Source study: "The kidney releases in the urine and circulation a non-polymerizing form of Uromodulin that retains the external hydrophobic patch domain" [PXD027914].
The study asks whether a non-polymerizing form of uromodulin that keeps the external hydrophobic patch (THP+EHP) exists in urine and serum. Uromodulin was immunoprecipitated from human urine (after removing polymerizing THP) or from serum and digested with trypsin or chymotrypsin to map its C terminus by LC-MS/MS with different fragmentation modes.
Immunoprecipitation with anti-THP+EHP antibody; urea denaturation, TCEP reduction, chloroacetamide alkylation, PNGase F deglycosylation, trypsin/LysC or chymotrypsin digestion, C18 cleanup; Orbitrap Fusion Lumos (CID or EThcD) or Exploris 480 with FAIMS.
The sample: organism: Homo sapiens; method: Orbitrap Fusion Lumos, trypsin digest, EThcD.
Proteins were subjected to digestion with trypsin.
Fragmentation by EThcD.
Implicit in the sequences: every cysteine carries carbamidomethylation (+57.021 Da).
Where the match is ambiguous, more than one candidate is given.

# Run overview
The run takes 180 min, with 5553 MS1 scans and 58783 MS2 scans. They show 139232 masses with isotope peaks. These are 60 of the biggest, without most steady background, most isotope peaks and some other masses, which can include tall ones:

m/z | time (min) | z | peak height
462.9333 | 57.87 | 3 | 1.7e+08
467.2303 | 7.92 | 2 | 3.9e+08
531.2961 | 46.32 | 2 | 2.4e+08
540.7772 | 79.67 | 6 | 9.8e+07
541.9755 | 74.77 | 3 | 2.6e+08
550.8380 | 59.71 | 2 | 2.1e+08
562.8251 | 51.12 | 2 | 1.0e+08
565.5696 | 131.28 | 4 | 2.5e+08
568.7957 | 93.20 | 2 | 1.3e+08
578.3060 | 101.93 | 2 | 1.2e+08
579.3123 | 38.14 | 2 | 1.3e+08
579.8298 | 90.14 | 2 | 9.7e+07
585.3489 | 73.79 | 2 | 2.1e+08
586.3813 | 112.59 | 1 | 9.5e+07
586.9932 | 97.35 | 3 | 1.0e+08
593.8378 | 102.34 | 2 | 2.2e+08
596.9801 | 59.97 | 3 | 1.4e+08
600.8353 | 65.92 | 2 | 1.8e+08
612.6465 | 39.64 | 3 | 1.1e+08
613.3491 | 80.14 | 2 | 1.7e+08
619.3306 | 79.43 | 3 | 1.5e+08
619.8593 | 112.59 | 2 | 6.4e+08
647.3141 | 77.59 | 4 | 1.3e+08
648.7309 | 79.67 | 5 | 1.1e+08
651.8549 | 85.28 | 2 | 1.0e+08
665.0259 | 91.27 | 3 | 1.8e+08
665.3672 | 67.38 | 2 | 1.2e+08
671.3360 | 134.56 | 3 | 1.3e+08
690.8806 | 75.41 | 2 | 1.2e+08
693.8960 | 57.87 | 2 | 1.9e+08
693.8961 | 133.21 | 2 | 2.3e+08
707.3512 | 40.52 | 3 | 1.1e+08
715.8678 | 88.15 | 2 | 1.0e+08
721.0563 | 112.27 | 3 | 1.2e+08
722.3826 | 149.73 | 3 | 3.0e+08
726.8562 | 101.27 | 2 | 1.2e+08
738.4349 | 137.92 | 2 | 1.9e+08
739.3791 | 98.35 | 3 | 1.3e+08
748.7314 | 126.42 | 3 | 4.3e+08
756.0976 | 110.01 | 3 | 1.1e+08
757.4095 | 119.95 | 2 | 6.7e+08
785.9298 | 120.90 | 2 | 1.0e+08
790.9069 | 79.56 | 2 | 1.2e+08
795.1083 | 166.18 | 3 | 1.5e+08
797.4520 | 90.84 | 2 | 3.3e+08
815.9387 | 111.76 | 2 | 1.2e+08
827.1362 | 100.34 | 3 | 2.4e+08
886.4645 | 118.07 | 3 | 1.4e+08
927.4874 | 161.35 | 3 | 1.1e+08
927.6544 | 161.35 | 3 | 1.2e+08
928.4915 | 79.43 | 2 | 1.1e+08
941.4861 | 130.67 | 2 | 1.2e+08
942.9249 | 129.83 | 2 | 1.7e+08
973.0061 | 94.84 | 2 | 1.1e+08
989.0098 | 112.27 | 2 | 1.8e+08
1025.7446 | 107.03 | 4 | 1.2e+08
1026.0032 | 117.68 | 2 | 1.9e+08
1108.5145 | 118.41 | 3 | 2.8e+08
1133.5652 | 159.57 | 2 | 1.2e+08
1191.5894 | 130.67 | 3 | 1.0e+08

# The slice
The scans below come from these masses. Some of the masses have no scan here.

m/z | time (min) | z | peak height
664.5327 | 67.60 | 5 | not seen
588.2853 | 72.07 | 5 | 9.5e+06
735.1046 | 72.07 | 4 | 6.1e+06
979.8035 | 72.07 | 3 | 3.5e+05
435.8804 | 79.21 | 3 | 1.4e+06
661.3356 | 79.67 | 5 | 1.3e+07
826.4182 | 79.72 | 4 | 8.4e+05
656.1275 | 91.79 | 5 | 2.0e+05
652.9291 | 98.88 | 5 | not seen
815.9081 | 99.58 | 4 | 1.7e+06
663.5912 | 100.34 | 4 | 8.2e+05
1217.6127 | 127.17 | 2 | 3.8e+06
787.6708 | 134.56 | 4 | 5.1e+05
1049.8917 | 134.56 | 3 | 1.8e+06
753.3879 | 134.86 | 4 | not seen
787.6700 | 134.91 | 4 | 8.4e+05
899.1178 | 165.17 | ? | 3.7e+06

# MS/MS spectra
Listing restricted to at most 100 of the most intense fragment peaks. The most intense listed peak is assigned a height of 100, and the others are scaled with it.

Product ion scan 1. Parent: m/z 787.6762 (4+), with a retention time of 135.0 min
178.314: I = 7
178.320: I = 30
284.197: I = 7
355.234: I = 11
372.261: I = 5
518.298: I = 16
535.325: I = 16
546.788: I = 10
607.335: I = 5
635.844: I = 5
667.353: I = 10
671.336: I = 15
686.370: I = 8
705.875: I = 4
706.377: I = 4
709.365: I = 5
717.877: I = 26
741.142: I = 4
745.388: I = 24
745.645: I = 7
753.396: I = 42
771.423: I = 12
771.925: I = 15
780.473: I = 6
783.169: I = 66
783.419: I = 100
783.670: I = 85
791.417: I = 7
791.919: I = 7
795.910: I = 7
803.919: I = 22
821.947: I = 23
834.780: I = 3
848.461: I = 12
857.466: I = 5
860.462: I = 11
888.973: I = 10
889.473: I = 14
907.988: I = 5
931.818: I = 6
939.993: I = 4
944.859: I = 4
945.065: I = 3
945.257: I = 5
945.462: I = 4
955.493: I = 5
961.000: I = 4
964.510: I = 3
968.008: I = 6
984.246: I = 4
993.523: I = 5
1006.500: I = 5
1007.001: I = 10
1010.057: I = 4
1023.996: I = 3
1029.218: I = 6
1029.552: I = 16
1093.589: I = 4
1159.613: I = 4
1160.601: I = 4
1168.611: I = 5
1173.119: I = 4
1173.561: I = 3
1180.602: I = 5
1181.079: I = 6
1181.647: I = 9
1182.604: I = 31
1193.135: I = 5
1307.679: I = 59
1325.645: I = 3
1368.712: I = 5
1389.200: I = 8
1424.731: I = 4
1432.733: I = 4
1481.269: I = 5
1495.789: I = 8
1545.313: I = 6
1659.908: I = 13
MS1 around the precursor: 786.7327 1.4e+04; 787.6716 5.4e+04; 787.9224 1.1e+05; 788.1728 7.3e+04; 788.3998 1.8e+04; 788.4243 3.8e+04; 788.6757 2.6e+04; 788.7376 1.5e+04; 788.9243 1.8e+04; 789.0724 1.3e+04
Best match: AVIAYEPVWAIGTGLTATPQQAQDVHAAIR - 0.90
Peaks accounted for: y12 2+ = 667.353, y13 2+ = 717.877, y14 2+ = 753.396, y15 2+ = 803.919, y16 2+ = 860.462, y17 2+ = 888.973, y19 2+ = 968.008, y26 3+ = 931.818, y27 2+ = 1432.733, y27 3+ = 955.493, z9 = 964.510, z10 2+ = 546.788, z14 2+ = 745.388, z15 2+ = 795.910, z25 2+ = 1307.679, z26 2+ = 1389.200, z27 2+ = 1424.731, z28 2+ = 1481.269, b3 = 284.197, b4 = 355.234, b5 = 518.298, c4 = 372.261, c5 = 535.325, c16 = 1659.908, c29 2+ = 1495.789, y13-NH3 2+ = 709.365, precursor-H2O 4+ = 783.169, precursor-NH3 4+ = 783.419, precursor-NH3 4+ isotope = 783.670, y17 2+ isotope = 889.473

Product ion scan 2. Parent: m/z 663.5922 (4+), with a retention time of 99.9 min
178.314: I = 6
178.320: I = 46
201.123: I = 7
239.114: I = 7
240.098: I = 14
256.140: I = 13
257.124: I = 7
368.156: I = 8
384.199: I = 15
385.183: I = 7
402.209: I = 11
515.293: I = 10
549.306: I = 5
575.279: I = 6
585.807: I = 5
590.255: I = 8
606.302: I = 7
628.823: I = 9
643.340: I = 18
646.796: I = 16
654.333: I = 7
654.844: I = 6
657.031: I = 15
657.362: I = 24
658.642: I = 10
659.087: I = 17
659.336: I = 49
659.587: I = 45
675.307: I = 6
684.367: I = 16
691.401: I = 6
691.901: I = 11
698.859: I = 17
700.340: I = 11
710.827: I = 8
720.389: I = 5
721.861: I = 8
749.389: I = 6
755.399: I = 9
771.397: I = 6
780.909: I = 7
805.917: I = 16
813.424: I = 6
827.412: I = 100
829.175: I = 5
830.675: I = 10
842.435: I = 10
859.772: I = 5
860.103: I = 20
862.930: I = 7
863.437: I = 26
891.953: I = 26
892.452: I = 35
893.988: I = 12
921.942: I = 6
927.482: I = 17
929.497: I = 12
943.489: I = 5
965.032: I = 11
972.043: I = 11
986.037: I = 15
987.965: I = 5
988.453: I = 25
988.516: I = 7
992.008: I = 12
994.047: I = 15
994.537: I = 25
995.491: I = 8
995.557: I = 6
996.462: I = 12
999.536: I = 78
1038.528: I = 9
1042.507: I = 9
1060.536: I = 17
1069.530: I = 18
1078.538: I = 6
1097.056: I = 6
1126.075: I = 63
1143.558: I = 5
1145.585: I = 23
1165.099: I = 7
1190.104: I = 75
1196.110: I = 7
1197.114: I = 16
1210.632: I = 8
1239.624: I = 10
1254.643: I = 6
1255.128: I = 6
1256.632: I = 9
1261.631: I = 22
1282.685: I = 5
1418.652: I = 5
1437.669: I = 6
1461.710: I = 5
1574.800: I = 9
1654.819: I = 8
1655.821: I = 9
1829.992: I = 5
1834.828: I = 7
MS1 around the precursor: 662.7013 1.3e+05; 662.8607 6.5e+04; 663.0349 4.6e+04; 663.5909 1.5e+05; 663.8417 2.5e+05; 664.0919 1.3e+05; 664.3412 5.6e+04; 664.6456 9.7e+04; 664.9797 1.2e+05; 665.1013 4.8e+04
Best match: QQQIYAHLNPWITDGSIHAVTMK - 0.99
Peaks accounted for: y5 = 549.306, z9 = 927.482, z10 = 1042.507, z11 = 1143.558, z12 = 1256.632, z12 2+ = 628.823, z13 2+ = 721.861, z15 2+ = 827.412, z19 2+ = 1069.530, z20 2+ = 1126.075, z21 2+ = 1190.104, b2 = 257.124, b3 = 385.183, c3 = 402.209, c4 = 515.293, c6 = 749.389, c8 = 999.536, c10 = 1210.632, c11 2+ = 698.859, c12 2+ = 755.399, c13 2+ = 805.917, c14 2+ = 863.437, c17 2+ = 992.008, c18 2+ = 1060.536, c20 2+ = 1145.585, c21 2+ = 1196.110, c22 2+ = 1261.631, y12-H2O = 1254.643, z15+H = 1654.819, b2-H2O = 239.114, b2-NH3 = 240.098, b3-NH3 = 368.156, b9-H2O = 1078.538, precursor-H2O 4+ = 659.087, precursor-NH3 4+ = 659.336, SI internal = 201.123, precursor-NH3 4+ isotope = 659.587, z15+H isotope = 1655.821

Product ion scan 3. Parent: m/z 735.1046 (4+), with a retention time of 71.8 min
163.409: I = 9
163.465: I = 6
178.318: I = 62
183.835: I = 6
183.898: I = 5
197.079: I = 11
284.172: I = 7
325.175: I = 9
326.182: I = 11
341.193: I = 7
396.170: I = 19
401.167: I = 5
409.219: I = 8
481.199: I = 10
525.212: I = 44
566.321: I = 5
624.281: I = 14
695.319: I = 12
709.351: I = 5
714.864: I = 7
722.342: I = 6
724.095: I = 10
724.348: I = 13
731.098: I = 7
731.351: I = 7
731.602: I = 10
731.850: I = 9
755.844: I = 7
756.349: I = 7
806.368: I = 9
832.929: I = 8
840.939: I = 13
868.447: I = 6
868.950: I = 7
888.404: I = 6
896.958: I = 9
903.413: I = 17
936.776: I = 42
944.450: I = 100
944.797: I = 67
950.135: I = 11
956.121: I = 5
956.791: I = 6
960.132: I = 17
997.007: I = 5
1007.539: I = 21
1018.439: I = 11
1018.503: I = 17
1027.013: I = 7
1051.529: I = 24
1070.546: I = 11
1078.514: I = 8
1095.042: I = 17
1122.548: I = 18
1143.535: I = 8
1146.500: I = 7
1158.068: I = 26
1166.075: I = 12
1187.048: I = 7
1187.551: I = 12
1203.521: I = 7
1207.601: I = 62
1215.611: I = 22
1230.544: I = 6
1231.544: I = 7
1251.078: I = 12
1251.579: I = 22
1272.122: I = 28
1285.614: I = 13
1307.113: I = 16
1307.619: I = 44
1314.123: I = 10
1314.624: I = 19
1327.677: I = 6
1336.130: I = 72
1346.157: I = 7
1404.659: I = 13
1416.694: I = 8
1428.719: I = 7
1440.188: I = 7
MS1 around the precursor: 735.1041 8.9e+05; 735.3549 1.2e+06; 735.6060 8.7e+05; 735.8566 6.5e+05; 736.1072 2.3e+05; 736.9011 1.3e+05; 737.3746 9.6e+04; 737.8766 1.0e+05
Best match: CAFEVAAHDQGAHVTYIDPVSSQIGHK - 0.99
Peaks accounted for: y2 = 284.172, y3 = 341.193, y15 2+ = 840.939, y20 2+ = 1095.042, y22 2+ = 1166.075, y23 2+ = 1215.611, z3 = 325.175, z5 = 566.321, z10 = 1051.529, z12 = 1327.677, z13 = 1428.719, z13 2+ = 714.864, z15 2+ = 832.929, z16 2+ = 868.447, z17 2+ = 896.958, z19 2+ = 1018.503, z21 2+ = 1122.548, z22 2+ = 1158.068, z23 2+ = 1207.601, z24 2+ = 1272.122, c3 = 396.170, c4 = 525.212, c5 = 624.281, c6 = 695.319, c8 = 903.413, c9 = 1018.439, c10 = 1146.500, c11 = 1203.521, c14 2+ = 755.844, c15 2+ = 806.368, c17 2+ = 944.450, c21 2+ = 1143.535, c22 2+ = 1187.048, c23 2+ = 1251.078, c24 2+ = 1307.619, c25 2+ = 1336.130, c26 2+ = 1404.659, c26 3+ = 936.776, y6-H2O 2+ = 326.182, AHVT internal = 409.219, c14 2+ isotope = 756.349, z16 2+ isotope = 868.950, c22 2+ isotope = 1187.551, c23 2+ isotope = 1251.579

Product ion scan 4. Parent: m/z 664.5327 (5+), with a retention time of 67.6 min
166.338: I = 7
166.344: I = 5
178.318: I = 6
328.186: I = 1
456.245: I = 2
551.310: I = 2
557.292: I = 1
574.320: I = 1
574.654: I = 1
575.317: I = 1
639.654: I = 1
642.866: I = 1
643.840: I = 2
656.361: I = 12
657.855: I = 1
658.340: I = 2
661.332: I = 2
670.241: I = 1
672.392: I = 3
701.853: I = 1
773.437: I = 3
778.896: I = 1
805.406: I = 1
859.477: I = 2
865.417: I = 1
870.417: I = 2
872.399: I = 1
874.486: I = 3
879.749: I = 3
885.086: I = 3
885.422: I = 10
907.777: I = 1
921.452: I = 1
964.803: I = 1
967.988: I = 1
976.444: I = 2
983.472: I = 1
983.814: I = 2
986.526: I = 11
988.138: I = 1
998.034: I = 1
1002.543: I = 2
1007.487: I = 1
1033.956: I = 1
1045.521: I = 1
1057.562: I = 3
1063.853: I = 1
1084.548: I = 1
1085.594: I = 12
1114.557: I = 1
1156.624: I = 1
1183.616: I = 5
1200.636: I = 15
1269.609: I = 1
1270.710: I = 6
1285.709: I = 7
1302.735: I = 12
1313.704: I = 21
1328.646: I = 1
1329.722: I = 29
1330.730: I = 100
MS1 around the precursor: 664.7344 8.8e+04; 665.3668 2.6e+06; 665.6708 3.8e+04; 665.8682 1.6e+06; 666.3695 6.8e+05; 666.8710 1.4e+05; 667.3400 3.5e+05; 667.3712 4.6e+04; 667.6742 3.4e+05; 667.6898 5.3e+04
Best match: AAVVNQGGGHANHSLFWAVM(ox)SPTGGGKPEGALGK - 0.90
Peaks accounted for: y6 = 574.320, y15 2+ = 701.853, z7 2+ = 328.186, z17 2+ = 778.896, z21 2+ = 1045.521, z30 3+ = 988.138, b19 3+ = 639.654, c28 3+ = 921.452, c30 3+ = 983.472, c33 3+ = 1063.853, y6-NH3 = 557.292, z7+H = 656.361, b17-NH3 2+ = 865.417, c30 3+ isotope = 983.814
Likely co-fragmented peptide: IDVQTTPLSEVK (2+, m/z 665.37): b4 = 456.245, b6 = 658.340, y6 = 672.392, y7 = 773.437, y8 = 874.486, y9 = 1002.543, b10 = 1084.548, b11 = 1183.616

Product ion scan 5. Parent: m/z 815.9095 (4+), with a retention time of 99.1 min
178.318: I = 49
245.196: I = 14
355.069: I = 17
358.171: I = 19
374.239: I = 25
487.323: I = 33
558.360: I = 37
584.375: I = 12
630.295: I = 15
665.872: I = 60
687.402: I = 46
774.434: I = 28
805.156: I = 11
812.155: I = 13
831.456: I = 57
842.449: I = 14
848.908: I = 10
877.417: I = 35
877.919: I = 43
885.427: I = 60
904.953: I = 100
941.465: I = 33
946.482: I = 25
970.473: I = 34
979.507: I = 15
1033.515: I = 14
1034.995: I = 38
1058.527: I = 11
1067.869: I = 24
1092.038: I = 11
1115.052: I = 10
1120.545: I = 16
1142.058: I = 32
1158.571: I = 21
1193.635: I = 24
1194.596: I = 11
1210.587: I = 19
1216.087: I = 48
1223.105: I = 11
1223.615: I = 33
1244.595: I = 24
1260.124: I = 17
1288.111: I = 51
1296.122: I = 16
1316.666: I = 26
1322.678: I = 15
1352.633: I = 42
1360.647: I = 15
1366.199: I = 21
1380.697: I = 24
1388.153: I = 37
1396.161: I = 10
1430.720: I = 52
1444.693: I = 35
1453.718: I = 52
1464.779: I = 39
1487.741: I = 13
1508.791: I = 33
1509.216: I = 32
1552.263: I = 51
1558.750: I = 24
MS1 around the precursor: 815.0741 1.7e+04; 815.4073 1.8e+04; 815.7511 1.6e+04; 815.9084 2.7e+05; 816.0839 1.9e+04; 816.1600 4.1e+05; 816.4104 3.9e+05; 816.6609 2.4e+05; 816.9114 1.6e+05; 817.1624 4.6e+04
Best match: KVEIAESGDSSFIKGDQMELTHVLVENER - 0.99
Peaks accounted for: y15 2+ = 885.427, y23 2+ = 1296.122, y24 2+ = 1360.647, y25 2+ = 1396.161, z5 = 630.295, z7 = 842.449, z8 = 979.507, z10 = 1193.635, z11 = 1322.678, z12 = 1453.718, z14 2+ = 848.908, z15 2+ = 877.417, z16 2+ = 941.465, z19 2+ = 1115.052, z20 2+ = 1158.571, z21 2+ = 1216.087, z22 2+ = 1244.595, z23 2+ = 1288.111, z24 2+ = 1352.633, z25 2+ = 1388.153, z26 2+ = 1444.693, z27 2+ = 1509.216, z28 2+ = 1558.750, c2 = 245.196, c3 = 374.239, c4 = 487.323, c5 = 558.360, c6 = 687.402, c7 = 774.434, c8 = 831.456, c9 = 946.482, c10 = 1033.515, c11 = 1120.545, c13 = 1380.697, c14 = 1508.791, c17 2+ = 904.953, c18 2+ = 970.473, c19 2+ = 1034.995, c21 2+ = 1142.058, c22 2+ = 1210.587, c23 2+ = 1260.124, c24 2+ = 1316.666, c25 2+ = 1366.199, c26 2+ = 1430.720, c27 2+ = 1487.741, c28 2+ = 1552.263, z15 2+ isotope = 877.919

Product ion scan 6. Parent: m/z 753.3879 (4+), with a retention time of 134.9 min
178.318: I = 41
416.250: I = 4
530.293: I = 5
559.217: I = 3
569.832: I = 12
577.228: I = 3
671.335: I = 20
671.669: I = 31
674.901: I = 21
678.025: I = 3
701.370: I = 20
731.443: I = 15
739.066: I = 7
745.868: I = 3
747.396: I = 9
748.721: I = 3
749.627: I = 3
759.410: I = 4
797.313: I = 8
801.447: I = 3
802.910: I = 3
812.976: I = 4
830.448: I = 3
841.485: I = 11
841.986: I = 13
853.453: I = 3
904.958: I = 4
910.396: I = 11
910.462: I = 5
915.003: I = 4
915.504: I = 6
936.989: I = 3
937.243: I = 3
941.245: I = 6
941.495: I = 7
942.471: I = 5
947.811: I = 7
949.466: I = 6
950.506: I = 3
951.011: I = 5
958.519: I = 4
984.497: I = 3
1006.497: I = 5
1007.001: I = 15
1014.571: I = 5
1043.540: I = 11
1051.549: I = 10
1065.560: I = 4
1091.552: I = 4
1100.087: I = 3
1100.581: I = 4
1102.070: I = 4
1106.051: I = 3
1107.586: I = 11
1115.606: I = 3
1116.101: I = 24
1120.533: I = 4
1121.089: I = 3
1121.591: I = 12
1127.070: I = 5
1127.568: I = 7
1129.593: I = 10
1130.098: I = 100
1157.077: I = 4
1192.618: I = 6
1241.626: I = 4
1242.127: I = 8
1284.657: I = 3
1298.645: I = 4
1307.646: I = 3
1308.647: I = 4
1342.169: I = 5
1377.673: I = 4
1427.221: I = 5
Best match: VAEVNGITIYDDFAHHPTAIATTLDGLR - 0.90
Peaks accounted for: z7 = 759.410, z8 = 830.448, z10 = 1014.571, z11 = 1115.606, z17 2+ = 910.462, z20 2+ = 1106.051, z23 2+ = 1241.626, z24 2+ = 1298.645, c4 = 416.250, c5 = 530.293, c8 = 801.447, c11 = 1192.618, c12 = 1307.646, c20 2+ = 1091.552, c21 2+ = 1127.070, c24 2+ = 1284.657, c25 2+ = 1342.169, c27 2+ = 1427.221, b10-NH3 = 1043.540, c21 2+ isotope = 1127.568, z23 2+ isotope = 1242.127, c12 isotope = 1308.647

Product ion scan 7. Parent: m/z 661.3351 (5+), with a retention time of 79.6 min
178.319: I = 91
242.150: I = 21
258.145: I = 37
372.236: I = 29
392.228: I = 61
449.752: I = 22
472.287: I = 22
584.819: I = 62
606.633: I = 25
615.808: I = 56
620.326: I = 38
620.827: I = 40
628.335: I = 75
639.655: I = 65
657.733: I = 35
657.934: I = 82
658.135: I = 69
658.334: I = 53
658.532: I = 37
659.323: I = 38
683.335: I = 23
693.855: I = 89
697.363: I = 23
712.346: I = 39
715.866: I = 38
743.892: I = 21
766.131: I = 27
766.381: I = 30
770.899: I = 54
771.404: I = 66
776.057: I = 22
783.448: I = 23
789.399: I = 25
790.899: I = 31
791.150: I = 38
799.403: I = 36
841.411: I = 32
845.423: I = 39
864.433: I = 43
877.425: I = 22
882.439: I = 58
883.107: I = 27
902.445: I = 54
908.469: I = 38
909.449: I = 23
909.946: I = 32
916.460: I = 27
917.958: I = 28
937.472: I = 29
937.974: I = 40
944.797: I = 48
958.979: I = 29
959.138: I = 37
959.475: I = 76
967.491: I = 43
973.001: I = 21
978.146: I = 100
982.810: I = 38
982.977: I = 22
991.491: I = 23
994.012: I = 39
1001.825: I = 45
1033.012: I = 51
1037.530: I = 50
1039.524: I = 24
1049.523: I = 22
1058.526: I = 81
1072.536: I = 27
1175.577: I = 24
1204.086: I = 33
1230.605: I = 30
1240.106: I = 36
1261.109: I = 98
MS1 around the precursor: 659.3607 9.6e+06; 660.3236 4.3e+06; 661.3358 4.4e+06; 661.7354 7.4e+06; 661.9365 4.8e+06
Compared with scan 4, this peptide measures about 15.99 Da lighter. The peaks in common include scan 4's b19 3+. Shifted by that mass, divided by the ion's charge: scan 4's c30 3+ to 978.146, c33 3+ to 1058.526, y15 2+ to 693.855, z17 2+ to 770.899, z21 2+ to 1037.530.
Best match: AAVVNQGGGHANHSLFWAVMSPTGGGKPEGALGK - 0.99
Peaks accounted for: y13 2+ = 584.819, y14 2+ = 628.335, y15 2+ = 693.855, z4 = 372.236, z8 = 783.448, z8 2+ = 392.228, z14 2+ = 620.326, z17 2+ = 770.899, z19 2+ = 937.472, z20 2+ = 994.012, z21 2+ = 1037.530, z24 3+ = 799.403, z27 3+ = 883.107, z29 3+ = 944.797, z30 3+ = 982.810, z33 3+ = 1072.536, b3 = 242.150, b8 = 697.363, b18 2+ = 909.449, b18 3+ = 606.633, b19 2+ = 958.979, b19 3+ = 639.655, b20 3+ = 683.335, b21 3+ = 712.346, c5 = 472.287, c9 = 771.404, c10 = 908.469, c13 = 1230.605, c13 2+ = 615.808, c14 2+ = 659.323, c15 2+ = 715.866, c16 2+ = 789.399, c17 2+ = 882.439, c18 2+ = 917.958, c19 2+ = 967.491, c20 2+ = 1033.012, c23 2+ = 1175.577, c24 2+ = 1204.086, c26 2+ = 1261.109, c29 3+ = 959.138, c30 3+ = 978.146, c31 3+ = 1001.825, c32 3+ = 1039.524, c33 3+ = 1058.526, precursor-H2O 5+ = 657.733, precursor-NH3 5+ = 657.934, z14 2+ isotope = 620.827, precursor-NH3 5+ isotope = 658.135, precursor-NH3 5+ 2nd isotope = 658.334, precursor-NH3 5+ 3rd isotope = 658.532, b18 2+ isotope = 909.946, z19 2+ isotope = 937.974, c29 3+ isotope = 959.475

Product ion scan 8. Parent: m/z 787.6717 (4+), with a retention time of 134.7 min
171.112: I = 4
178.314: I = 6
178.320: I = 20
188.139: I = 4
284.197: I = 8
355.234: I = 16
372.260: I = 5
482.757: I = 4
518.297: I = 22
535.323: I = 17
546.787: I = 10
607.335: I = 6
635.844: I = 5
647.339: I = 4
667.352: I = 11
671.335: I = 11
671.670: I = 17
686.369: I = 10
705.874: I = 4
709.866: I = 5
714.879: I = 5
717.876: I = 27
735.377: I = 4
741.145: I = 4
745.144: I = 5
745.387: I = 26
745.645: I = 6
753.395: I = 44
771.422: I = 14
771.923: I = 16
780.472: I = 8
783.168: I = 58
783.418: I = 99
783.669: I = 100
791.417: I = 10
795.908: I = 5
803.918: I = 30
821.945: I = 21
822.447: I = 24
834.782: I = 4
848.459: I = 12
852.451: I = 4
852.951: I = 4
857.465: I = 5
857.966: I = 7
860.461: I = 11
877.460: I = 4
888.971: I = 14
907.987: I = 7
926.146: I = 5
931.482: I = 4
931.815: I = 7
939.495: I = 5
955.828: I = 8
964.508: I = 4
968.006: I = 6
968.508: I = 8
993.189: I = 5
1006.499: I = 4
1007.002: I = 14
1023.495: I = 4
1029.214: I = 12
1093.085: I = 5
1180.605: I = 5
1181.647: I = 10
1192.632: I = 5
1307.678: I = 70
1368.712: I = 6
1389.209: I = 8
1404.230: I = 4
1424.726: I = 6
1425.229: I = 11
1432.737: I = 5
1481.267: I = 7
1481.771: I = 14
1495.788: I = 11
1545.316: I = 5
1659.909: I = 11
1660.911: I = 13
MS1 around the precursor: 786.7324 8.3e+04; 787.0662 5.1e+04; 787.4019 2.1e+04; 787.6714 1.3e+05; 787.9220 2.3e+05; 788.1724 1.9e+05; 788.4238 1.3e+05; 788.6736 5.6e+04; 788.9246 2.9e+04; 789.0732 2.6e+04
Same precursor as scan 1 and at about the same time. The peaks in common include that scan's z9, z10 2+, z14 2+, z15 2+, z25 2+, z26 2+, z27 2+ and z28 2+.
Best match: AVIAYEPVWAIGTGLTATPQQAQDVHAAIR - 0.99
Peaks accounted for: y12 2+ = 667.352, y13 2+ = 717.876, y14 2+ = 753.395, y15 2+ = 803.918, y16 2+ = 860.461, y17 2+ = 888.971, y18 2+ = 939.495, y19 2+ = 968.006, y25 3+ = 877.460, y26 3+ = 931.815, y27 2+ = 1432.737, y28 3+ = 993.189, y28 4+ = 745.144, z9 = 964.508, z9 2+ = 482.757, z10 2+ = 546.787, z13 2+ = 709.866, z14 2+ = 745.387, z15 2+ = 795.908, z16 2+ = 852.451, z18 2+ = 931.482, z25 2+ = 1307.678, z26 2+ = 1389.209, z27 2+ = 1424.726, z28 2+ = 1481.267, b2 = 171.112, b3 = 284.197, b4 = 355.234, b5 = 518.297, b6 = 647.339, c2 = 188.139, c4 = 372.260, c5 = 535.323, c16 = 1659.909, c29 2+ = 1495.788, precursor-H2O 4+ = 783.168, precursor-NH3 4+ = 783.418, precursor-NH3 4+ isotope = 783.669, z16 2+ isotope = 852.951, y19 2+ isotope = 968.508, z27 2+ isotope = 1425.229, z28 2+ isotope = 1481.771, c16 isotope = 1660.911

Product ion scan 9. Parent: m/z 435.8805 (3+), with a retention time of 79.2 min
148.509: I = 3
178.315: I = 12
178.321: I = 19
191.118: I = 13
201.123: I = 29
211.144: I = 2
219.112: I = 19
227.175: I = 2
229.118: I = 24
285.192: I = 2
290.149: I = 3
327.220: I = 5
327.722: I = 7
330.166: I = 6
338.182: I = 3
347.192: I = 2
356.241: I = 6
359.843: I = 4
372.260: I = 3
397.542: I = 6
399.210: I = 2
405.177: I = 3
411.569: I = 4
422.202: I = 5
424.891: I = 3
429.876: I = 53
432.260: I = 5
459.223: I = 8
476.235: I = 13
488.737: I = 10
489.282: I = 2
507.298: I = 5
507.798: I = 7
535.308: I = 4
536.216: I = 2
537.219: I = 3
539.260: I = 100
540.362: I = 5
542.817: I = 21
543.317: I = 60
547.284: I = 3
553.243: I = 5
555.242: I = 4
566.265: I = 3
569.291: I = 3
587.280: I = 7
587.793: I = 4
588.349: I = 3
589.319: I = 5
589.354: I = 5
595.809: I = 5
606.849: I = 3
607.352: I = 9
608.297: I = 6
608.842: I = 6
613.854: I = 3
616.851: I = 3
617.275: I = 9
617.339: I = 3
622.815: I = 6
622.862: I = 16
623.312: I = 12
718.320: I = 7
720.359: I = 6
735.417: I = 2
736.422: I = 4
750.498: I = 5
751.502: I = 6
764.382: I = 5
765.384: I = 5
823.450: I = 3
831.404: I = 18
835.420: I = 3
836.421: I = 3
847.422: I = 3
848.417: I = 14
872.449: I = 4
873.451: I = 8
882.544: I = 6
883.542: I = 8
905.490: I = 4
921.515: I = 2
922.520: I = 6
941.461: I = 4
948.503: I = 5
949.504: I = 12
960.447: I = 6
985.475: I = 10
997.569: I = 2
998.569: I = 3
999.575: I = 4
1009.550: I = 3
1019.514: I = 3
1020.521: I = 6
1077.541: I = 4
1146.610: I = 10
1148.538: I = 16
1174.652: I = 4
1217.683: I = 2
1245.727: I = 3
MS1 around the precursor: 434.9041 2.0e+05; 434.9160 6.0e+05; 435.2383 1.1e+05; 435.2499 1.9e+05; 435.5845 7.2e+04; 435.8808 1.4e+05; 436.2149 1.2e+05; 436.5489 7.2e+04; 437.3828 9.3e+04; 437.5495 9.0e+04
Best match: DLTELMQHYR - 0.99
Peaks accounted for: y2 = 338.182, y6 = 847.422, y7 2+ = 488.737, y8 2+ = 539.260, y8 3+ = 359.843, z3 = 459.223, z4 = 587.280, z5 = 718.320, z7 = 960.447, z9 2+ = 587.793, b2 = 229.118, b3 = 330.166, b9 2+ = 566.265, c3 = 347.192, c4 = 476.235, c5 = 589.319, c6 = 720.359, c7 = 848.417, c8 = 985.475, c9 = 1148.538, a2 = 201.123, precursor-H2O 3+ = 429.876
Likely co-fragmented peptide: AFADMIPAIKPK (3+, m/z 434.58): b2 = 219.112, b3 = 290.149, y3 = 372.260, b4 = 405.177, b5 = 536.216

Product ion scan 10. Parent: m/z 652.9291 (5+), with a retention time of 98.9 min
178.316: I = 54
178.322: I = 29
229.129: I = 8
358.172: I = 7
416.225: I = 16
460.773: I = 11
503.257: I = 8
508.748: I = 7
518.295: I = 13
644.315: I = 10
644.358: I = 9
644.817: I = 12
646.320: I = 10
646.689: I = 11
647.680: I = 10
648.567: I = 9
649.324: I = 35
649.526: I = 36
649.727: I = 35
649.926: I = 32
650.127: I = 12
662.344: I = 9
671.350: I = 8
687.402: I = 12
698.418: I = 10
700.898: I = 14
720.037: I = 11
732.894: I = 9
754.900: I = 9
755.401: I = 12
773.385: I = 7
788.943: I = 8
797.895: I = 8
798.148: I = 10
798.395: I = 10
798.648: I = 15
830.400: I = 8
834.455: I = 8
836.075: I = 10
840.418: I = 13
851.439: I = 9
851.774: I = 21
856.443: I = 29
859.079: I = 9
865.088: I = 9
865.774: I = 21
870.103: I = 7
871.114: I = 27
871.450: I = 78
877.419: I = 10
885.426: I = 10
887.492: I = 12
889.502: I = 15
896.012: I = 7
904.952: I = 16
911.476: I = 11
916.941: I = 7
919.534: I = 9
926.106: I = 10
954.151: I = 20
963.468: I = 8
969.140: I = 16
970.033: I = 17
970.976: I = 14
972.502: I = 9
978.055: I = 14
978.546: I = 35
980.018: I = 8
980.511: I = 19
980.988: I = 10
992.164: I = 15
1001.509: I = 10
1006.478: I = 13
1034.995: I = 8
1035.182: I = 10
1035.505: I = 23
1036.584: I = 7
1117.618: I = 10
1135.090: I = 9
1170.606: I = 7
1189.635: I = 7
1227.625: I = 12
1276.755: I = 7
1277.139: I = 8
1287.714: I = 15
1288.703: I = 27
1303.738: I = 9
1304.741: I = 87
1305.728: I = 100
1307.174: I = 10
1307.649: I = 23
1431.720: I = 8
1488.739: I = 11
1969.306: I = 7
The same neutral mass as scan 5, in a different charge state and at about the same time. Shared peaks include that scan's c6, c17 2+, c19 2+, y15 2+ and z15 2+.
Best match: KVEIAESGDSSFIKGDQMELTHVLVENER - 0.99
Peaks accounted for: y5 = 646.320, y15 2+ = 885.426, y18 3+ = 720.037, z15 2+ = 877.419, z23 3+ = 859.079, z26 3+ = 963.468, z27 3+ = 1006.478, b10 2+ = 508.748, c6 = 687.402, c14 2+ = 754.900, c17 2+ = 904.952, c19 2+ = 1034.995, c23 3+ = 840.418, c26 3+ = 954.151, c27 3+ = 992.164, c28 3+ = 1035.182, z8+H = 980.511, precursor-H2O 5+ = 649.324, precursor-NH3 5+ = 649.526, precursor-NH3 5+ isotope = 649.727, precursor-NH3 5+ 2nd isotope = 649.926, precursor-NH3 5+ 3rd isotope = 650.127, c14 2+ isotope = 755.401

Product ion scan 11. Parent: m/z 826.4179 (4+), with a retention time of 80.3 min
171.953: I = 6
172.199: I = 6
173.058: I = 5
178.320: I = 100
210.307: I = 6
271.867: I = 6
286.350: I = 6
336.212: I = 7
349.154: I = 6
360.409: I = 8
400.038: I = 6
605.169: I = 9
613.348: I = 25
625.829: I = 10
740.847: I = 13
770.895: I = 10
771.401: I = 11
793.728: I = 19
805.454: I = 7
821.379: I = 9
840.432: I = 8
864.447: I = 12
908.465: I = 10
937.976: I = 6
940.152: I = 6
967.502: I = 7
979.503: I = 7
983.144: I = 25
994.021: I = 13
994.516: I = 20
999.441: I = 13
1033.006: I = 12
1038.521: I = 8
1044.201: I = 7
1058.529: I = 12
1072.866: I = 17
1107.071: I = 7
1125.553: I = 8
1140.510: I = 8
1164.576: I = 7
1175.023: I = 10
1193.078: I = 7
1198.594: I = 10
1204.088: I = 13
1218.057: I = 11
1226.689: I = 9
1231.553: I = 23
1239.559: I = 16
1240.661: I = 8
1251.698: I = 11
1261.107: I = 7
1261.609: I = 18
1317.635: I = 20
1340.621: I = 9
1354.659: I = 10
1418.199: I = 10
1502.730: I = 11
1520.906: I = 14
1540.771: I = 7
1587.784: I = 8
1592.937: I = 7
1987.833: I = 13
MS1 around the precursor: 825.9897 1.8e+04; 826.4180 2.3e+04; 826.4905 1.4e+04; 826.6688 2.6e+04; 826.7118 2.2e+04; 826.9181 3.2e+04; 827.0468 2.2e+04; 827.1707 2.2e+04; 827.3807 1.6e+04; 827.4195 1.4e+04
The same neutral mass as scan 7, at another charge. Shared peaks include scan 7's c9, c10, c20 2+, c24 2+, c26 2+, c33 3+, z17 2+ and z20 2+.
Best match: AAVVNQGGGHANHSLFWAVMSPTGGGKPEGALGK - 0.90
Peaks accounted for: z17 = 1540.771, z17 2+ = 770.895, z20 2+ = 994.021, z24 2+ = 1198.594, c9 = 771.401, c10 = 908.465, c11 = 979.503, c14 = 1317.635, c20 2+ = 1033.006, c24 2+ = 1204.088, c26 2+ = 1261.107, c33 3+ = 1058.529, z20 2+ isotope = 994.516, c26 2+ isotope = 1261.609

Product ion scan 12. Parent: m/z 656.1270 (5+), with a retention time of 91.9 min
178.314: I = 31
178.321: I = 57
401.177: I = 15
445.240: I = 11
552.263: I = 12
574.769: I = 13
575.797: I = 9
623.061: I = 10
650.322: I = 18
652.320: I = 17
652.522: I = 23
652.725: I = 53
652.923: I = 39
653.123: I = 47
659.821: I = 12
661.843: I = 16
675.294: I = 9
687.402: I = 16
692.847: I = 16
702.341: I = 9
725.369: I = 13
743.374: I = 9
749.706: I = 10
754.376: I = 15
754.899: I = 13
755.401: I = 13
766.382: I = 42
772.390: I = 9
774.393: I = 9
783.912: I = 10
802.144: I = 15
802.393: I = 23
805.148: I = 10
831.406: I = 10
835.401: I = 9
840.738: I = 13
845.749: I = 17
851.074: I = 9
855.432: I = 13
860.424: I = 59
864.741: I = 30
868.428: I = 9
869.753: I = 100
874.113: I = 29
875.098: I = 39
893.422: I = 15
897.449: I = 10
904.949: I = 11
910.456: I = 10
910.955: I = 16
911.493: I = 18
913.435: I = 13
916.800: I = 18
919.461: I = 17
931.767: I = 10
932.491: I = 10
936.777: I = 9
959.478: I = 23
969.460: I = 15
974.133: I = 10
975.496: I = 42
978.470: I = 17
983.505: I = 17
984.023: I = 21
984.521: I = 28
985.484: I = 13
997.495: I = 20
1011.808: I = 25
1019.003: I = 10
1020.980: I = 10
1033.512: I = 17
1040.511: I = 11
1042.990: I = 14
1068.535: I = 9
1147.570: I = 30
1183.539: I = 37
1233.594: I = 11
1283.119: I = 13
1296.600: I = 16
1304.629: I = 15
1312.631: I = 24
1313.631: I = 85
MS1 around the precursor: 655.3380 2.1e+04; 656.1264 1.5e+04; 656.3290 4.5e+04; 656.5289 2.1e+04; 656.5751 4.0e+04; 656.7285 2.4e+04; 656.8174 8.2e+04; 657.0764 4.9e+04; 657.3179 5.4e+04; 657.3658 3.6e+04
Against scan 10, this peptide measures about 15.99 Da heavier. Shared peaks include scan 10's c6, c14 2+ and c17 2+. Shifted by that mass, divided by the ion's charge: that scan's c19 2+ to 1042.990, c23 3+ to 845.749, c26 3+ to 959.478, c27 3+ to 997.495, c28 3+ to 1040.511.
Best match: KVEIAESGDSSFIKGDQM(ox)ELTHVLVENER - 0.90
Peaks accounted for: y15 2+ = 893.422, y18 3+ = 725.369, y19 3+ = 754.376, y22 3+ = 840.738, y23 3+ = 869.753, y26 3+ = 974.133, z6 = 743.374, z11 2+ = 661.843, z22 3+ = 835.401, z27 3+ = 1011.808, b11 2+ = 552.263, c6 = 687.402, c10 = 1033.512, c14 2+ = 754.899, c17 2+ = 904.949, c18 2+ = 978.470, c19 2+ = 1042.990, c23 3+ = 845.749, c26 3+ = 959.478, c27 3+ = 997.495, c28 3+ = 1040.511, y3-NH3 = 401.177, b15-NH3 2+ = 766.382, precursor-H2O 5+ = 652.522, precursor-NH3 5+ = 652.725, precursor-NH3 5+ isotope = 652.923, precursor-NH3 5+ 2nd isotope = 653.123, c14 2+ isotope = 755.401

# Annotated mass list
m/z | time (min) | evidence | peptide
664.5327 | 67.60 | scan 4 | AAVVNQGGGHANHSLFWAVM(ox)SPTGGGKPEGALGK
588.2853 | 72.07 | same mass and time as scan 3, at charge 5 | CAFEVAAHDQGAHVTYIDPVSSQIGHK
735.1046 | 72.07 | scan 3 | CAFEVAAHDQGAHVTYIDPVSSQIGHK
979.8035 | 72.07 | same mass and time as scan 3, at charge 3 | CAFEVAAHDQGAHVTYIDPVSSQIGHK
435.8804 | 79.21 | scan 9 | DLTELMQHYR
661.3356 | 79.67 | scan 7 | AAVVNQGGGHANHSLFWAVMSPTGGGKPEGALGK
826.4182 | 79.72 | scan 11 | AAVVNQGGGHANHSLFWAVMSPTGGGKPEGALGK
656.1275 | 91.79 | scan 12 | KVEIAESGDSSFIKGDQM(ox)ELTHVLVENER
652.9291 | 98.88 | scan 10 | KVEIAESGDSSFIKGDQMELTHVLVENER
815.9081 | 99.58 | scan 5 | KVEIAESGDSSFIKGDQMELTHVLVENER
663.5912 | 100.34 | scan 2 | QQQIYAHLNPWITDGSIHAVTMK
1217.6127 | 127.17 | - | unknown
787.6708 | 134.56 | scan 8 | AVIAYEPVWAIGTGLTATPQQAQDVHAAIR
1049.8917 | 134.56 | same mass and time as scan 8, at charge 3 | AVIAYEPVWAIGTGLTATPQQAQDVHAAIR
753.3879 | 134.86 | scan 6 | VAEVNGITIYDDFAHHPTAIATTLDGLR
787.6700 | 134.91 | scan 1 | AVIAYEPVWAIGTGLTATPQQAQDVHAAIR
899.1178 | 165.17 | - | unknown